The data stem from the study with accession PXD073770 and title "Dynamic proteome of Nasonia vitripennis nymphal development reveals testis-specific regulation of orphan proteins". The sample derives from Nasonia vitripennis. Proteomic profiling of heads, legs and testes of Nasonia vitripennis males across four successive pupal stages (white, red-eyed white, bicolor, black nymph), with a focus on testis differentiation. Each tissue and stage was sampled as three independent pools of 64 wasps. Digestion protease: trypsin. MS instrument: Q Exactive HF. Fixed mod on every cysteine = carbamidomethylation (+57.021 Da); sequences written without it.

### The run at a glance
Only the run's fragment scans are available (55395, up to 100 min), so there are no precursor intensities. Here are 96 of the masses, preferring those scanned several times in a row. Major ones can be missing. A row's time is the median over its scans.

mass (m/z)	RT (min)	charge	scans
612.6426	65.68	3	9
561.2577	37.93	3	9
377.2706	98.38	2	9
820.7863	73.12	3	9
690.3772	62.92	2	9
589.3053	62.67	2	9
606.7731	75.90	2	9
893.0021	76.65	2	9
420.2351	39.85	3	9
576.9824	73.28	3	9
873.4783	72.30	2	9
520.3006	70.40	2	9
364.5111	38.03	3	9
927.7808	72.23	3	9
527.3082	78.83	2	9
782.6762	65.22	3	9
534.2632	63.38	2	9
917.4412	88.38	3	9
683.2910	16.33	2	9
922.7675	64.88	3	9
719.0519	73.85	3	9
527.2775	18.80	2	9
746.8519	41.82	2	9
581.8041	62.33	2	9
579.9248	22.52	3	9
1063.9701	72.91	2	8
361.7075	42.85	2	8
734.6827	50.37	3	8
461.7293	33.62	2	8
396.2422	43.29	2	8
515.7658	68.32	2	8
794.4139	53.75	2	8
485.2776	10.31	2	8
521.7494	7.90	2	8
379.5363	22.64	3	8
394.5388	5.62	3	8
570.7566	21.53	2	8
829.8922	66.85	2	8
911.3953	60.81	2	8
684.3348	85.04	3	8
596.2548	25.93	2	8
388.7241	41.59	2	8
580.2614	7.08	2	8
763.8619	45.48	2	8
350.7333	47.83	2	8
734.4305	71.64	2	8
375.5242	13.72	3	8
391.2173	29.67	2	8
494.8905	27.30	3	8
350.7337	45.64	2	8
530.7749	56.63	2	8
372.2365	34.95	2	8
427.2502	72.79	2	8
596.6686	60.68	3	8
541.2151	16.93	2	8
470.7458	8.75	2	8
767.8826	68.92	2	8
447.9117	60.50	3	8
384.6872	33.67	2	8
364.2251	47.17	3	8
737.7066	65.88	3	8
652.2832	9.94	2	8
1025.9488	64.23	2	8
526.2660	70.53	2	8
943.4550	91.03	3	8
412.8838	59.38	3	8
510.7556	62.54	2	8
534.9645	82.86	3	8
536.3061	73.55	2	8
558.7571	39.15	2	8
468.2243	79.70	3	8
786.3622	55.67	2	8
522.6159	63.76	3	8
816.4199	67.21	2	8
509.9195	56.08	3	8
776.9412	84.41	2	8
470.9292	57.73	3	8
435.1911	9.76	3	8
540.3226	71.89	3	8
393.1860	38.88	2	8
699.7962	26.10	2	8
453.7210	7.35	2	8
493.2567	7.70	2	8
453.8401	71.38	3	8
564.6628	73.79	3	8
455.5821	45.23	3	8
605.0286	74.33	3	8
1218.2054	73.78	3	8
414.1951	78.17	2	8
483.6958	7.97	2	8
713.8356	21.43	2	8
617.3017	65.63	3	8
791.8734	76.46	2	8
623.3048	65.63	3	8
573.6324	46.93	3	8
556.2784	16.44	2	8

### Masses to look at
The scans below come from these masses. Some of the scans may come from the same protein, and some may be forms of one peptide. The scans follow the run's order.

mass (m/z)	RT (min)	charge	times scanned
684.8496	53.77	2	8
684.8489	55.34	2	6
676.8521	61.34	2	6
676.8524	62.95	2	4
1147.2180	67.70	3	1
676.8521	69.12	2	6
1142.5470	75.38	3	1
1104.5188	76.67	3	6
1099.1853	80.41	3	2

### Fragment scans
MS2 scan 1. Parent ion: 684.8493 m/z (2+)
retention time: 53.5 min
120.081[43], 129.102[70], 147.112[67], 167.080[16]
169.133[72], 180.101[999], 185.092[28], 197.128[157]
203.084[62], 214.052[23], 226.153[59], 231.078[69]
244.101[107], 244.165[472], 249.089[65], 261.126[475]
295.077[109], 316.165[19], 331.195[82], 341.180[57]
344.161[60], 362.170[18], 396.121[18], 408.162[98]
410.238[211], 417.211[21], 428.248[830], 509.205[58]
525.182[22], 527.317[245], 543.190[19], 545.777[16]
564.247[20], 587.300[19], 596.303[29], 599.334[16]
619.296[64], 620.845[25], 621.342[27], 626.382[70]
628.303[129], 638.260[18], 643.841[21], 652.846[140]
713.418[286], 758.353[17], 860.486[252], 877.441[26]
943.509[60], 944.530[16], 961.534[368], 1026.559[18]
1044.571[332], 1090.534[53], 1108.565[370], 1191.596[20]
Match: IM(ox)M(ox)TFSVVPSPK, confident, 99%
Protein: Tubulin beta chain (100114292, A0A7M7G7H9)
Peak labels: y4 428.25; b2 261.13; y2 244.17; y10 1108.57; y9 961.53; y10-CH4SO 1044.57; y7 713.42; y8 860.49; y5 527.32; y4-H2O 410.24; b2-CH4SO 197.13; prec-CH4SO(2+) 652.85; y11(2+) 628.30; int M(ox)M(ox) 295.08; b3 408.16; y3 331.20; y1-H2O 129.10; y6 626.38; int M(ox)T-H2O 231.08; y1 147.11; int M(ox)T 249.09; y11-H2O(2+) 619.30; b3-CH4SO 344.16; y9-H2O 943.51; y2-H2O 226.15; b4 509.21; imm F 120.08; y11-CH4SO(2+) 596.30; int PS 185.09; b8-CH4SO 877.44; y11-CH4SO 1191.60; int M(ox)M(ox)TF 543.19; int M(ox)M(ox)T 396.12; b5-H2O 638.26; y10-H2O(2+) 545.78; int PS-H2O 167.08

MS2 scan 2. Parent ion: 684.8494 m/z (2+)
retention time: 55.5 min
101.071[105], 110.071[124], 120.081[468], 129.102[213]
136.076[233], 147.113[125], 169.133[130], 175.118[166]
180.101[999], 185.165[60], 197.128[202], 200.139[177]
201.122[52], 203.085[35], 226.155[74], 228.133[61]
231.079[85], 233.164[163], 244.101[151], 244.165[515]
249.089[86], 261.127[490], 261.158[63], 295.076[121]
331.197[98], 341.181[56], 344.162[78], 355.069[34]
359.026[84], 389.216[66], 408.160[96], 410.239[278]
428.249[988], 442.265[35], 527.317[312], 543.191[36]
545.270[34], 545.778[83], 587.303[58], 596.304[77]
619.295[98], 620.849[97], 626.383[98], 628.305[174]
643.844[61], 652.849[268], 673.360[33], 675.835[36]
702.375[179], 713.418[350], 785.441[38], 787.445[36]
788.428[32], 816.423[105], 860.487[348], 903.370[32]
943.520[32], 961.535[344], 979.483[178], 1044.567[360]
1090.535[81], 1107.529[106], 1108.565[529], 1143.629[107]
Same precursor as scan 1, but 2 min later. The peaks in common include scan 1's y4, y5, y6, y7, y8, y9, y10 and y11(2+).
Match: IM(ox)M(ox)TFSVVPSPK, confident, 99%
Protein: Tubulin beta chain (100114292, A0A7M7G7H9)
Peak labels: y4 428.25; y10 1108.57; y2 244.17; b2 261.13; imm F 120.08; y10-CH4SO 1044.57; y7 713.42; y8 860.49; y9 961.54; y5 527.32; y4-H2O 410.24; prec-CH4SO(2+) 652.85; y1-H2O 129.10; b2-CH4SO 197.13; y11(2+) 628.31; y1 147.11; int M(ox)M(ox) 295.08; b10-H2O 1107.53; y11-H2O(2+) 619.30; y3 331.20; y6 626.38; b3 408.16; int M(ox)T 249.09; int M(ox)T-H2O 231.08; y10-H2O(2+) 545.78; b3-CH4SO 344.16; y11-CH4SO(2+) 596.30; y2-H2O 226.16; int M(ox)M(ox)TF 543.19; prec-H2O(2+) 675.84; y9-H2O 943.52

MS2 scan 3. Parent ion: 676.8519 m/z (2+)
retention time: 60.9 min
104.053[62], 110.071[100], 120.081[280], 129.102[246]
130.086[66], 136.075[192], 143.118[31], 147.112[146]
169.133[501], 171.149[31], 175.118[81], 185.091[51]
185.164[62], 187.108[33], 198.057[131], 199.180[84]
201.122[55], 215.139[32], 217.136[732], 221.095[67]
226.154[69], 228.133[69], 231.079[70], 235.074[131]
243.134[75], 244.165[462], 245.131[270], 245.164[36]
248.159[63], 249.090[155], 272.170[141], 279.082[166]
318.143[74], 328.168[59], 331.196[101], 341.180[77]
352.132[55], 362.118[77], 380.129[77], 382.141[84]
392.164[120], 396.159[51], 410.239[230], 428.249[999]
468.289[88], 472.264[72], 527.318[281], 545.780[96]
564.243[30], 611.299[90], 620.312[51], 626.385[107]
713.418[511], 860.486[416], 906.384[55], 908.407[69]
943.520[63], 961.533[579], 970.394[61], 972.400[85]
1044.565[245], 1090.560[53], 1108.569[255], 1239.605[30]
Compared with scan 1, the neutral mass is about 15.99 Da lighter. Recurring here: scan 1's y3, y4, y5, y6, y7, y8, y9 and y10. Shifted by that mass, divided by the ion's charge: scan 1's b2 to 245.13, b3 to 392.16, y11(2+) to 620.31.
Match: IMM(ox)TFSVVPSPK, confident, 99%
Protein: Tubulin beta chain (100114292, A0A7M7G7H9)
Peak labels: y4 428.25; a2 217.14; y9 961.53; y7 713.42; y2 244.17; y8 860.49; y5 527.32; imm F 120.08; b2 245.13; y10 1108.57; y1-H2O 129.10; y10-CH4SO 1044.57; y4-H2O 410.24; int MM(ox) 279.08; int M(ox)T 249.09; y1 147.11; b3 392.16; y6 626.39; y3 331.20; y10-H2O(2+) 545.78; y11-H2O(2+) 611.30; int MM(ox)T 380.13; int MM(ox)T-H2O 362.12; y9-H2O(2+) 472.26; int M(ox)T-H2O 231.08; y2-H2O 226.15; int M(ox)T-CO 221.10; y1-NH3 130.09; y9-H2O 943.52; imm M 104.05; b3-CH4SO 328.17; y10-H2O 1090.56; int M(ox)TF 396.16; int PS 185.09; y11(2+) 620.31; int SV 187.11; y11 1239.61

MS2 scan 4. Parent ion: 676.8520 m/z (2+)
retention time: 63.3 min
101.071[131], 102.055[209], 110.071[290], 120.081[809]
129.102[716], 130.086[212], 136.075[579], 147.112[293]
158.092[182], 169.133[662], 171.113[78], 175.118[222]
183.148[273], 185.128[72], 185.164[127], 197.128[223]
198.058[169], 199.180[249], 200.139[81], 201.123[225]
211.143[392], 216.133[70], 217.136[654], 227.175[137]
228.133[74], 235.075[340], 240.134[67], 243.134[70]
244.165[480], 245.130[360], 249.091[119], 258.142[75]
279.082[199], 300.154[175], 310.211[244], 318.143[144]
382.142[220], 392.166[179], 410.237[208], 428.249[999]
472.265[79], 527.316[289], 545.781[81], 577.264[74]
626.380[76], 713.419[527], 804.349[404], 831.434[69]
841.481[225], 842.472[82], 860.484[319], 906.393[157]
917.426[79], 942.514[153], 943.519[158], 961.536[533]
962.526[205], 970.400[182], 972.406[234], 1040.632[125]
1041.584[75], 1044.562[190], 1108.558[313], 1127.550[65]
Same precursor as scan 3, but 2 min later. Recurring here: scan 3's y2, y4, y5, y6, y7, y8, y9 and y10.
Match: IMM(ox)TFSVVPSPK, confident, 99%
Protein: Tubulin beta chain (100114292, A0A7M7G7H9)
Peak labels: y4 428.25; imm F 120.08; y1-H2O 129.10; int VP-CO 169.13; a2 217.14; y9 961.54; y7 713.42; y2 244.17; b2 245.13; y8 860.48; y10 1108.56; y1 147.11; y5 527.32; int VP 197.13; y1-NH3 130.09; y4-H2O 410.24; int MM(ox) 279.08; y10-CH4SO 1044.56; b3 392.17; y9-H2O 943.52; int M(ox)T 249.09; y8-H2O 842.47; y10-H2O(2+) 545.78; y9-H2O(2+) 472.27; y6 626.38

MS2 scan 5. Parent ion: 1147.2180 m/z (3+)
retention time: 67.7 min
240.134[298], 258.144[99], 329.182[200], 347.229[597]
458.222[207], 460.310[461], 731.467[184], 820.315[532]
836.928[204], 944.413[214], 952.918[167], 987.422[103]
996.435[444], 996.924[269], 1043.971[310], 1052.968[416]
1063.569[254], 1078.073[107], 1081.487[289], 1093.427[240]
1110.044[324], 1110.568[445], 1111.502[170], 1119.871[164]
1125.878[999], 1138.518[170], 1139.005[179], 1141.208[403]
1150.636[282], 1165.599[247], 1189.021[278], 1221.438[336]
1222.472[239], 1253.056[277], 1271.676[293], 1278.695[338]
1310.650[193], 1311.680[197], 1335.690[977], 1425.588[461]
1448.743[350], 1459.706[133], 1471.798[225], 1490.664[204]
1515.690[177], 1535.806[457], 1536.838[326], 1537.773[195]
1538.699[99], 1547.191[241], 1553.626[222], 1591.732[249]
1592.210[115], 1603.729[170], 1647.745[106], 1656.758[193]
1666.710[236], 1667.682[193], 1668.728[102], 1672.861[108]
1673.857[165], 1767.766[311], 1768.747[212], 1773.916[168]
Match: KEAESCDCLQGFQLTHSLGGGTGAGM(ox)GTLLISK, likely, 75%; else KEAESCDCLQGFQLTHSLGGGTGSGMGTLLISK, unlikely, 25%
The evidence is split between these peptides.
Protein: Tubulin beta chain (100114292, A0A7M7G7H9), if the peptide is right
Peak labels under the best match: prec-CH4SO(3+) 1125.88; y15 1335.69; y3 347.23; b7 820.32; y4 460.31; b12 1425.59; y17 1535.81; b17(2+) 996.44; b18(2+) 1052.97; prec-H2O(3+) 1141.21; y14 1278.70; b15 1767.77; b18-H2O(2+) 1043.97; b2-H2O 240.13; b19(2+) 1081.49; b22(2+) 1189.02; b24(2+) 1253.06; y11 1063.57; y31(2+) 1591.73; y24-NH3(2+) 1165.60; b30(2+) 1547.19; b9 1093.43; b14 1666.71; y17-CH4SO 1471.80; b13 1553.63; b16-NH3(2+) 944.41; b4 458.22; y18(2+) 836.93; b29(2+) 1490.66; b3 329.18; y26(2+) 1310.65; y7 731.47; b21(2+) 1138.52; b31(2+) 1603.73; y19 1773.92; b16(2+) 952.92; y18 13C 1673.86; y18 1672.86; y32-NH3(2+) 1647.75; b17-H2O(2+) 987.42; b2 258.14; b30-NH3(2+) 1538.70

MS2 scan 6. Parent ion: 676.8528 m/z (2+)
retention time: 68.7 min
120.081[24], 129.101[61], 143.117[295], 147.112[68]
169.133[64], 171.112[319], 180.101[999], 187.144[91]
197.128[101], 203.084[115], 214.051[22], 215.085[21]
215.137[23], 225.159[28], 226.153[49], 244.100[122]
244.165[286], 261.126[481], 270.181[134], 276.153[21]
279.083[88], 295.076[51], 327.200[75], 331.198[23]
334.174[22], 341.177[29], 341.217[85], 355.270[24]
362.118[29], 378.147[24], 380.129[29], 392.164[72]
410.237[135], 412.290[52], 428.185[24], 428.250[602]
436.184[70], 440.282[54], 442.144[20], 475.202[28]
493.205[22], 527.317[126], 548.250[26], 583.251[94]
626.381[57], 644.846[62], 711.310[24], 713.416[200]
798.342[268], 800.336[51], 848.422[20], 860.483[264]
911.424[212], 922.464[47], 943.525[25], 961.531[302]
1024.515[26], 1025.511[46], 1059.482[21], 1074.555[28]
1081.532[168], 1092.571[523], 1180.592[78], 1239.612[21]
The same precursor as scan 4, but 5 min later. A modification may sit on another residue here, which would move the fragments between the two sites. The peaks in common include that scan's y1, y2, y4, y5, y6, y7, y8 and y9.
Match: IM(ox)MTFSVVPSPK, confident, 99%
Protein: Tubulin beta chain (100114292, A0A7M7G7H9)
Peak labels: y4 428.25; y10 1092.57; b2 261.13; y9 961.53; y2 244.17; y8 860.48; y7 713.42; y4-H2O 410.24; y5 527.32; b2-CH4SO 197.13; int M(ox)M 279.08; b3 392.16; y1 147.11; prec-CH4SO(2+) 644.85; y1-H2O 129.10; y6 626.38; y2-H2O 226.15; int M(ox)MT 380.13; int M(ox)MT-H2O 362.12; b4-H2O 475.20; y10-H2O 1074.56; y9-H2O 943.53; imm F 120.08; y3 331.20; int FSV 334.17; y11 1239.61
Probable co-eluting peptide: AVVGLISQFCEK, 2+, precursor 675.86. Ions: b2 171.11; b3 270.18; y2 276.15; b4 327.20; y3 436.18; b5 440.28; y4 583.25; y5 711.31; y6 798.34; y7 911.42; y8 1024.52; y9 1081.53; y10 1180.59

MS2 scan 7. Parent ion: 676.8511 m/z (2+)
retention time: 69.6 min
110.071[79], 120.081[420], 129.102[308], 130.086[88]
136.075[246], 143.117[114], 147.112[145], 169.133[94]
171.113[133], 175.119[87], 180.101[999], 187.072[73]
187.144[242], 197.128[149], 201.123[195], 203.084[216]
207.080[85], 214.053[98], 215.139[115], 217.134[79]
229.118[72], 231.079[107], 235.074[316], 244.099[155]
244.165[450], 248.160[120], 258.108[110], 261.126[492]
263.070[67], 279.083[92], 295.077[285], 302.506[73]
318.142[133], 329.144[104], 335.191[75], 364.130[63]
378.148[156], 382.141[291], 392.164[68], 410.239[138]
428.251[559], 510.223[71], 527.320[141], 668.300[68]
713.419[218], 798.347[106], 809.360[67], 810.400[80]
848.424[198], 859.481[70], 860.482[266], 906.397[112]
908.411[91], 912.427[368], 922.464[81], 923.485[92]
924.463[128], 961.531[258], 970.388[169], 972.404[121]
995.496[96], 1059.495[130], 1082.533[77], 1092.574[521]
The same precursor as scan 3, but 9 min later. A modification may sit on another residue here, which would move the fragments between the two sites. Recurring here: scan 3's b3, y1, y2, y4, y5, y7, y8 and y9.
Match: IM(ox)MTFSVVPSPK, confident, 99%
Protein: Tubulin beta chain (100114292, A0A7M7G7H9)
Peak labels: y4 428.25; y10 1092.57; b2 261.13; y2 244.17; imm F 120.08; y1-H2O 129.10; y8 860.48; y9 961.53; y7 713.42; b2-CH4SO 197.13; y1 147.11; y5 527.32; y4-H2O 410.24; y1-NH3 130.09; b3 392.16

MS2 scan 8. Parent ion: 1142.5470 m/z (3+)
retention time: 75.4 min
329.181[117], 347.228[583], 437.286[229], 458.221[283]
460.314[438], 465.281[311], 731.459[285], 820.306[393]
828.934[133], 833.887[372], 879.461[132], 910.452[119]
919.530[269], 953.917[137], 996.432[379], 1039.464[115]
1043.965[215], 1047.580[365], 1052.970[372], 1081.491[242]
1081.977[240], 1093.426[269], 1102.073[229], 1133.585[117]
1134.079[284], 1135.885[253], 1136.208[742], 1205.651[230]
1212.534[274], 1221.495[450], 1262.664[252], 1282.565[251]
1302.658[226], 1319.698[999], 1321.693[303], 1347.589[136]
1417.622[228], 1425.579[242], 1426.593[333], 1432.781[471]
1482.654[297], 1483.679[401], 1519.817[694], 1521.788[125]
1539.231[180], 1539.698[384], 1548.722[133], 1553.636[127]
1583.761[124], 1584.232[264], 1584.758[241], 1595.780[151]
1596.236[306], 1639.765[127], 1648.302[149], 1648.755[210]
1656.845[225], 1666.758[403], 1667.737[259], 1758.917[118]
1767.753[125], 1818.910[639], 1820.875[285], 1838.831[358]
Match: KEAESCDCLQGFQLTHSLGGGTGAGMGTLLISK selected as M+2, confident, 98%
Protein: Tubulin beta chain (100114292, A0A7M7G7H9)
Peak labels: y15 1319.70; prec-NH3(3+) 1136.21; y17 1519.82; y3 347.23; y16 1432.78; b10 1221.50; y4 460.31; b7 820.31; y30-NH3(2+) 1539.70; b17(2+) 996.43; b18(2+) 1052.97; y11 1047.58; b12 13C 1426.59; b29(2+) 1482.65; y7 731.46; b4 458.22; b9 1093.43; y9 919.53; prec-H2O(3+) 1135.89; y14 1262.66; b19(2+) 1081.49; b12 1425.58; y13 1205.65; y23(2+) 1102.07; b28-NH3(2+) 1417.62; y26(2+) 1302.66; y18 1656.85; b18-H2O(2+) 1043.97; b30(2+) 1539.23; b31(2+) 1595.78; y32(2+) 1648.30; y18(2+) 828.93; y19(2+) 879.46; b13 1553.64; y32-NH3(2+) 1639.77; b15 1767.75; y31(2+) 1583.76; b3 329.18

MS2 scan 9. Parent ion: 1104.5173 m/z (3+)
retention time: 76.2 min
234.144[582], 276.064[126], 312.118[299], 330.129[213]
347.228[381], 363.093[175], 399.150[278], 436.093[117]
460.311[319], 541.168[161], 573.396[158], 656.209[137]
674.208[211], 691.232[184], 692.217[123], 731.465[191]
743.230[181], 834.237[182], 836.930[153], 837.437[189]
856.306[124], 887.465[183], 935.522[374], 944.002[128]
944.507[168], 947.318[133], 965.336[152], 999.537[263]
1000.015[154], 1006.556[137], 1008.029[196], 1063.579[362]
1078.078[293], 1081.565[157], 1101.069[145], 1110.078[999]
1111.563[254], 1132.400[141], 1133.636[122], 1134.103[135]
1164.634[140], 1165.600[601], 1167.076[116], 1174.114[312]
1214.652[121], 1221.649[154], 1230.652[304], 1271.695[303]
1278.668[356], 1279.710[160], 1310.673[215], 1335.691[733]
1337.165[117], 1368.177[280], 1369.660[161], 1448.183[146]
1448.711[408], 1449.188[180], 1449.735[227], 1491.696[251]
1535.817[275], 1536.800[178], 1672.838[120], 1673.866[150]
Match: EAESCDCLQGFQLTHSLGGGTGAGM(ox)GTLLISK, probable, 95%
Protein: Tubulin beta chain (100114292, A0A7M7G7H9)
Peak labels: y23(2+) 1110.08; y15 1335.69; y24-NH3(2+) 1165.60; y2 234.14; y3 347.23; y9 935.52; y11 1063.58; y14 1278.67; y4 460.31; y24(2+) 1174.11; y25(2+) 1230.65; y15-CH4SO 1271.70; b3-H2O 312.12; y23-CH4SO(2+) 1078.08; y27(2+) 1368.18; b4-H2O 399.15; y17 1535.82; y29(2+) 1491.70; y26(2+) 1310.67; b3 330.13; b6-H2O 674.21; y21(2+) 1008.03; y7 731.47; y18(2+) 13C 837.44; y19(2+) 887.47; b7-H2O 834.24; y20(2+) 13C 944.51; y5 573.40; y22(2+) 1081.57; y13 1221.65; y18(2+) 836.93; b8 965.34; y28(2+) 1448.18; y23-H2O(2+) 1101.07; b10-H2O 1132.40; y12 1164.63; y10 1006.56; b8-H2O 947.32; y20(2+) 944.00; int CD 276.06; b6 692.22; int CDC 436.09

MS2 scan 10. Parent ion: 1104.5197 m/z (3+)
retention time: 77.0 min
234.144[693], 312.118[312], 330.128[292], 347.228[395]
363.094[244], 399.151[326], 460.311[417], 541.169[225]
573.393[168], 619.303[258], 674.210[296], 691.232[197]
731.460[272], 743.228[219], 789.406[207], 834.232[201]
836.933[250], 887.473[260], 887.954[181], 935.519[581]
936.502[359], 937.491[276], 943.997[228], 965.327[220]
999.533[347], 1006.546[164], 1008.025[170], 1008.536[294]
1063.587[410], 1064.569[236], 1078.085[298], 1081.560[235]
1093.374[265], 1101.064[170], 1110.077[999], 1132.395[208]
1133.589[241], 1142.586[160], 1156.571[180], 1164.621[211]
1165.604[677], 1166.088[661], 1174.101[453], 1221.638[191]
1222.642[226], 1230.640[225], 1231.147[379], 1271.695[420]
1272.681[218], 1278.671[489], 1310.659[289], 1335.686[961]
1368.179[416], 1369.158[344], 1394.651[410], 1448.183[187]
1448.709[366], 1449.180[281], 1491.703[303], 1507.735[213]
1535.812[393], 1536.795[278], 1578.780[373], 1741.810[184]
Match: unknown

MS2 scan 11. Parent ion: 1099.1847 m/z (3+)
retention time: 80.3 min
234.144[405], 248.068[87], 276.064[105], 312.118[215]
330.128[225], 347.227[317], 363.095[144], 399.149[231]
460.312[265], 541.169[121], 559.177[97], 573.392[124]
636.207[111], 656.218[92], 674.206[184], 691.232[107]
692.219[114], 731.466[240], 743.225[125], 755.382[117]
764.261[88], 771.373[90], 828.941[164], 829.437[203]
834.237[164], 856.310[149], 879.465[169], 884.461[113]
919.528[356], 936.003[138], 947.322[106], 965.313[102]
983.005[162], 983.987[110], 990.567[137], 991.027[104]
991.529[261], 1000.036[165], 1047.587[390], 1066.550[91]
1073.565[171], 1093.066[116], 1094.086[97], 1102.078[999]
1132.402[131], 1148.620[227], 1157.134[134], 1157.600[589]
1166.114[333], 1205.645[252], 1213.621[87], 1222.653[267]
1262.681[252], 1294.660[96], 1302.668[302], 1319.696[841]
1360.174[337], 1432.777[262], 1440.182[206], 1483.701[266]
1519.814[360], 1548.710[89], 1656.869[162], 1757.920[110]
Compared with scan 9, this peptide measures about 16.00 Da lighter. The peaks in common include that scan's b3, b6, y2, y3, y4, y5 and y7. Shifted by that mass: scan 9's y9 to 919.53, y10 to 990.57, y11 to 1047.59, y12 to 1148.62, y13 to 1205.65.
Match: EAESCDCLQGFQLTHSLGGGTGAGMGTLLISK, confident, 99%
Protein: Tubulin beta chain (100114292, A0A7M7G7H9)
Peak labels: y23(2+) 1102.08; y15 1319.70; y24-NH3(2+) 1157.60; y2 234.14; y11 1047.59; y17 1519.81; y9 919.53; y27(2+) 1360.17; y24(2+) 1166.11; y3 347.23; y26(2+) 1302.67; y25(2+) 1222.65; y29(2+) 1483.70; y4 460.31; y16 1432.78; y21-NH3(2+) 991.53; y13 1205.65; y14 1262.68; y7 731.47; b4-H2O 399.15; y12 1148.62; b3 330.13; b3-H2O 312.12; y28(2+) 1440.18; y18(2+) 13C 829.44; b6-H2O 674.21; y22(2+) 1073.57; y19(2+) 879.47; y21(2+) 1000.04; y18(2+) 828.94; b7-H2O 834.24; y18 1656.87; int SCD 363.10; y20(2+) 936.00; y10 990.57; b10-H2O 1132.40; y5 573.39; y23-H2O(2+) 1093.07; b6 692.22; y19 1757.92; b8-H2O 947.32; int CD 276.06; y21-H2O(2+) 991.03; b5-H2O 559.18; int SC 248.07

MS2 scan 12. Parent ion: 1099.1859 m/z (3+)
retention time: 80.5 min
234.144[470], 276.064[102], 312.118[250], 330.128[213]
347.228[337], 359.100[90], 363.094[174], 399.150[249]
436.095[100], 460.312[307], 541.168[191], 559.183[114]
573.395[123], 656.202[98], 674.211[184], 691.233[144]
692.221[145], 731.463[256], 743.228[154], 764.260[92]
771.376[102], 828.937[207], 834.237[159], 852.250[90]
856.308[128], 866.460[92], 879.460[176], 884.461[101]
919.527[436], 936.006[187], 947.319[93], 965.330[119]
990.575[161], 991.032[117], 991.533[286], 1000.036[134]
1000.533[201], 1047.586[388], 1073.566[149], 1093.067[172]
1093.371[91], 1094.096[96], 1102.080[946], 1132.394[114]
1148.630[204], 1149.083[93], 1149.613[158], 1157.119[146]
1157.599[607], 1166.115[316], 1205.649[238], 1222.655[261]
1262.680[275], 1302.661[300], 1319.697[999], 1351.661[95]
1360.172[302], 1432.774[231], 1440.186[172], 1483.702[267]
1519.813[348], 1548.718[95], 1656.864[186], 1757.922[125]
Same precursor as scan 11 and at about the same time. The peaks in common include that scan's y22(2+), y23(2+), y24(2+), y25(2+), y26(2+), y27(2+), y28(2+) and y29(2+).
Match: EAESCDCLQGFQLTHSLGGGTGAGMGTLLISK, confident, 99%
Protein: Tubulin beta chain (100114292, A0A7M7G7H9)
Peak labels: y15 1319.70; y23(2+) 1102.08; y24-NH3(2+) 1157.60; y2 234.14; y9 919.53; y11 1047.59; y17 1519.81; y3 347.23; y24(2+) 1166.12; y4 460.31; y27(2+) 1360.17; y26(2+) 1302.66; y21-NH3(2+) 991.53; y14 1262.68; y29(2+) 1483.70; y25(2+) 1222.66; y7 731.46; b3-H2O 312.12; b4-H2O 399.15; y13 1205.65; y16 1432.77; b3 330.13; y18(2+) 828.94; y12 1148.63; y21(2+) 13C 1000.53; y20(2+) 936.01; y18 1656.86; b6-H2O 674.21; y19(2+) 879.46; int SCD 363.09; y28(2+) 1440.19; y23-H2O(2+) 1093.07; y10 990.58; b7-H2O 834.24; y22(2+) 1073.57; y24-H2O(2+) 1157.12; b6 692.22; y21(2+) 1000.04; y19 1757.92; y5 573.40; b8 965.33; y21-H2O(2+) 991.03; b10-H2O 1132.39; b5-H2O 559.18; int CD 276.06; int CDC 436.10; y27-NH3(2+) 1351.66; b8-H2O 947.32; b7 852.25

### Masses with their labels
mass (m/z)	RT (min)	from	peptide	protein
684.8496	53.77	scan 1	IM(ox)M(ox)TFSVVPSPK	Tubulin beta chain (A0A7M7G7H9)
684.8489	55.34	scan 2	IM(ox)M(ox)TFSVVPSPK	Tubulin beta chain (A0A7M7G7H9)
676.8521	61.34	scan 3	IMM(ox)TFSVVPSPK	Tubulin beta chain (A0A7M7G7H9)
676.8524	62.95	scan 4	IMM(ox)TFSVVPSPK	Tubulin beta chain (A0A7M7G7H9)
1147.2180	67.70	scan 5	KEAESCDCLQGFQLTHSLGGGTGAGM(ox)GTLLISK (uncertain)	Tubulin beta chain (A0A7M7G7H9), if the peptide is right
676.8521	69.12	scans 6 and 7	IM(ox)MTFSVVPSPK	Tubulin beta chain (A0A7M7G7H9)
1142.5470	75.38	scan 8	KEAESCDCLQGFQLTHSLGGGTGAGMGTLLISK selected as M+2	Tubulin beta chain (A0A7M7G7H9)
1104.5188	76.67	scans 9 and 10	EAESCDCLQGFQLTHSLGGGTGAGM(ox)GTLLISK	Tubulin beta chain (A0A7M7G7H9)
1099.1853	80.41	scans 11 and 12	EAESCDCLQGFQLTHSLGGGTGAGMGTLLISK	Tubulin beta chain (A0A7M7G7H9)

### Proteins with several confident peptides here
- Scans 1, 2, 3, 4, 6, 7, 8, 9, 11 and 12: 3 peptides of Tubulin beta chain (100114292, A0A7M7G7H9). These scans cover residues 122-154 and 163-174 of its 446 residues. Scan 5 may belong here too.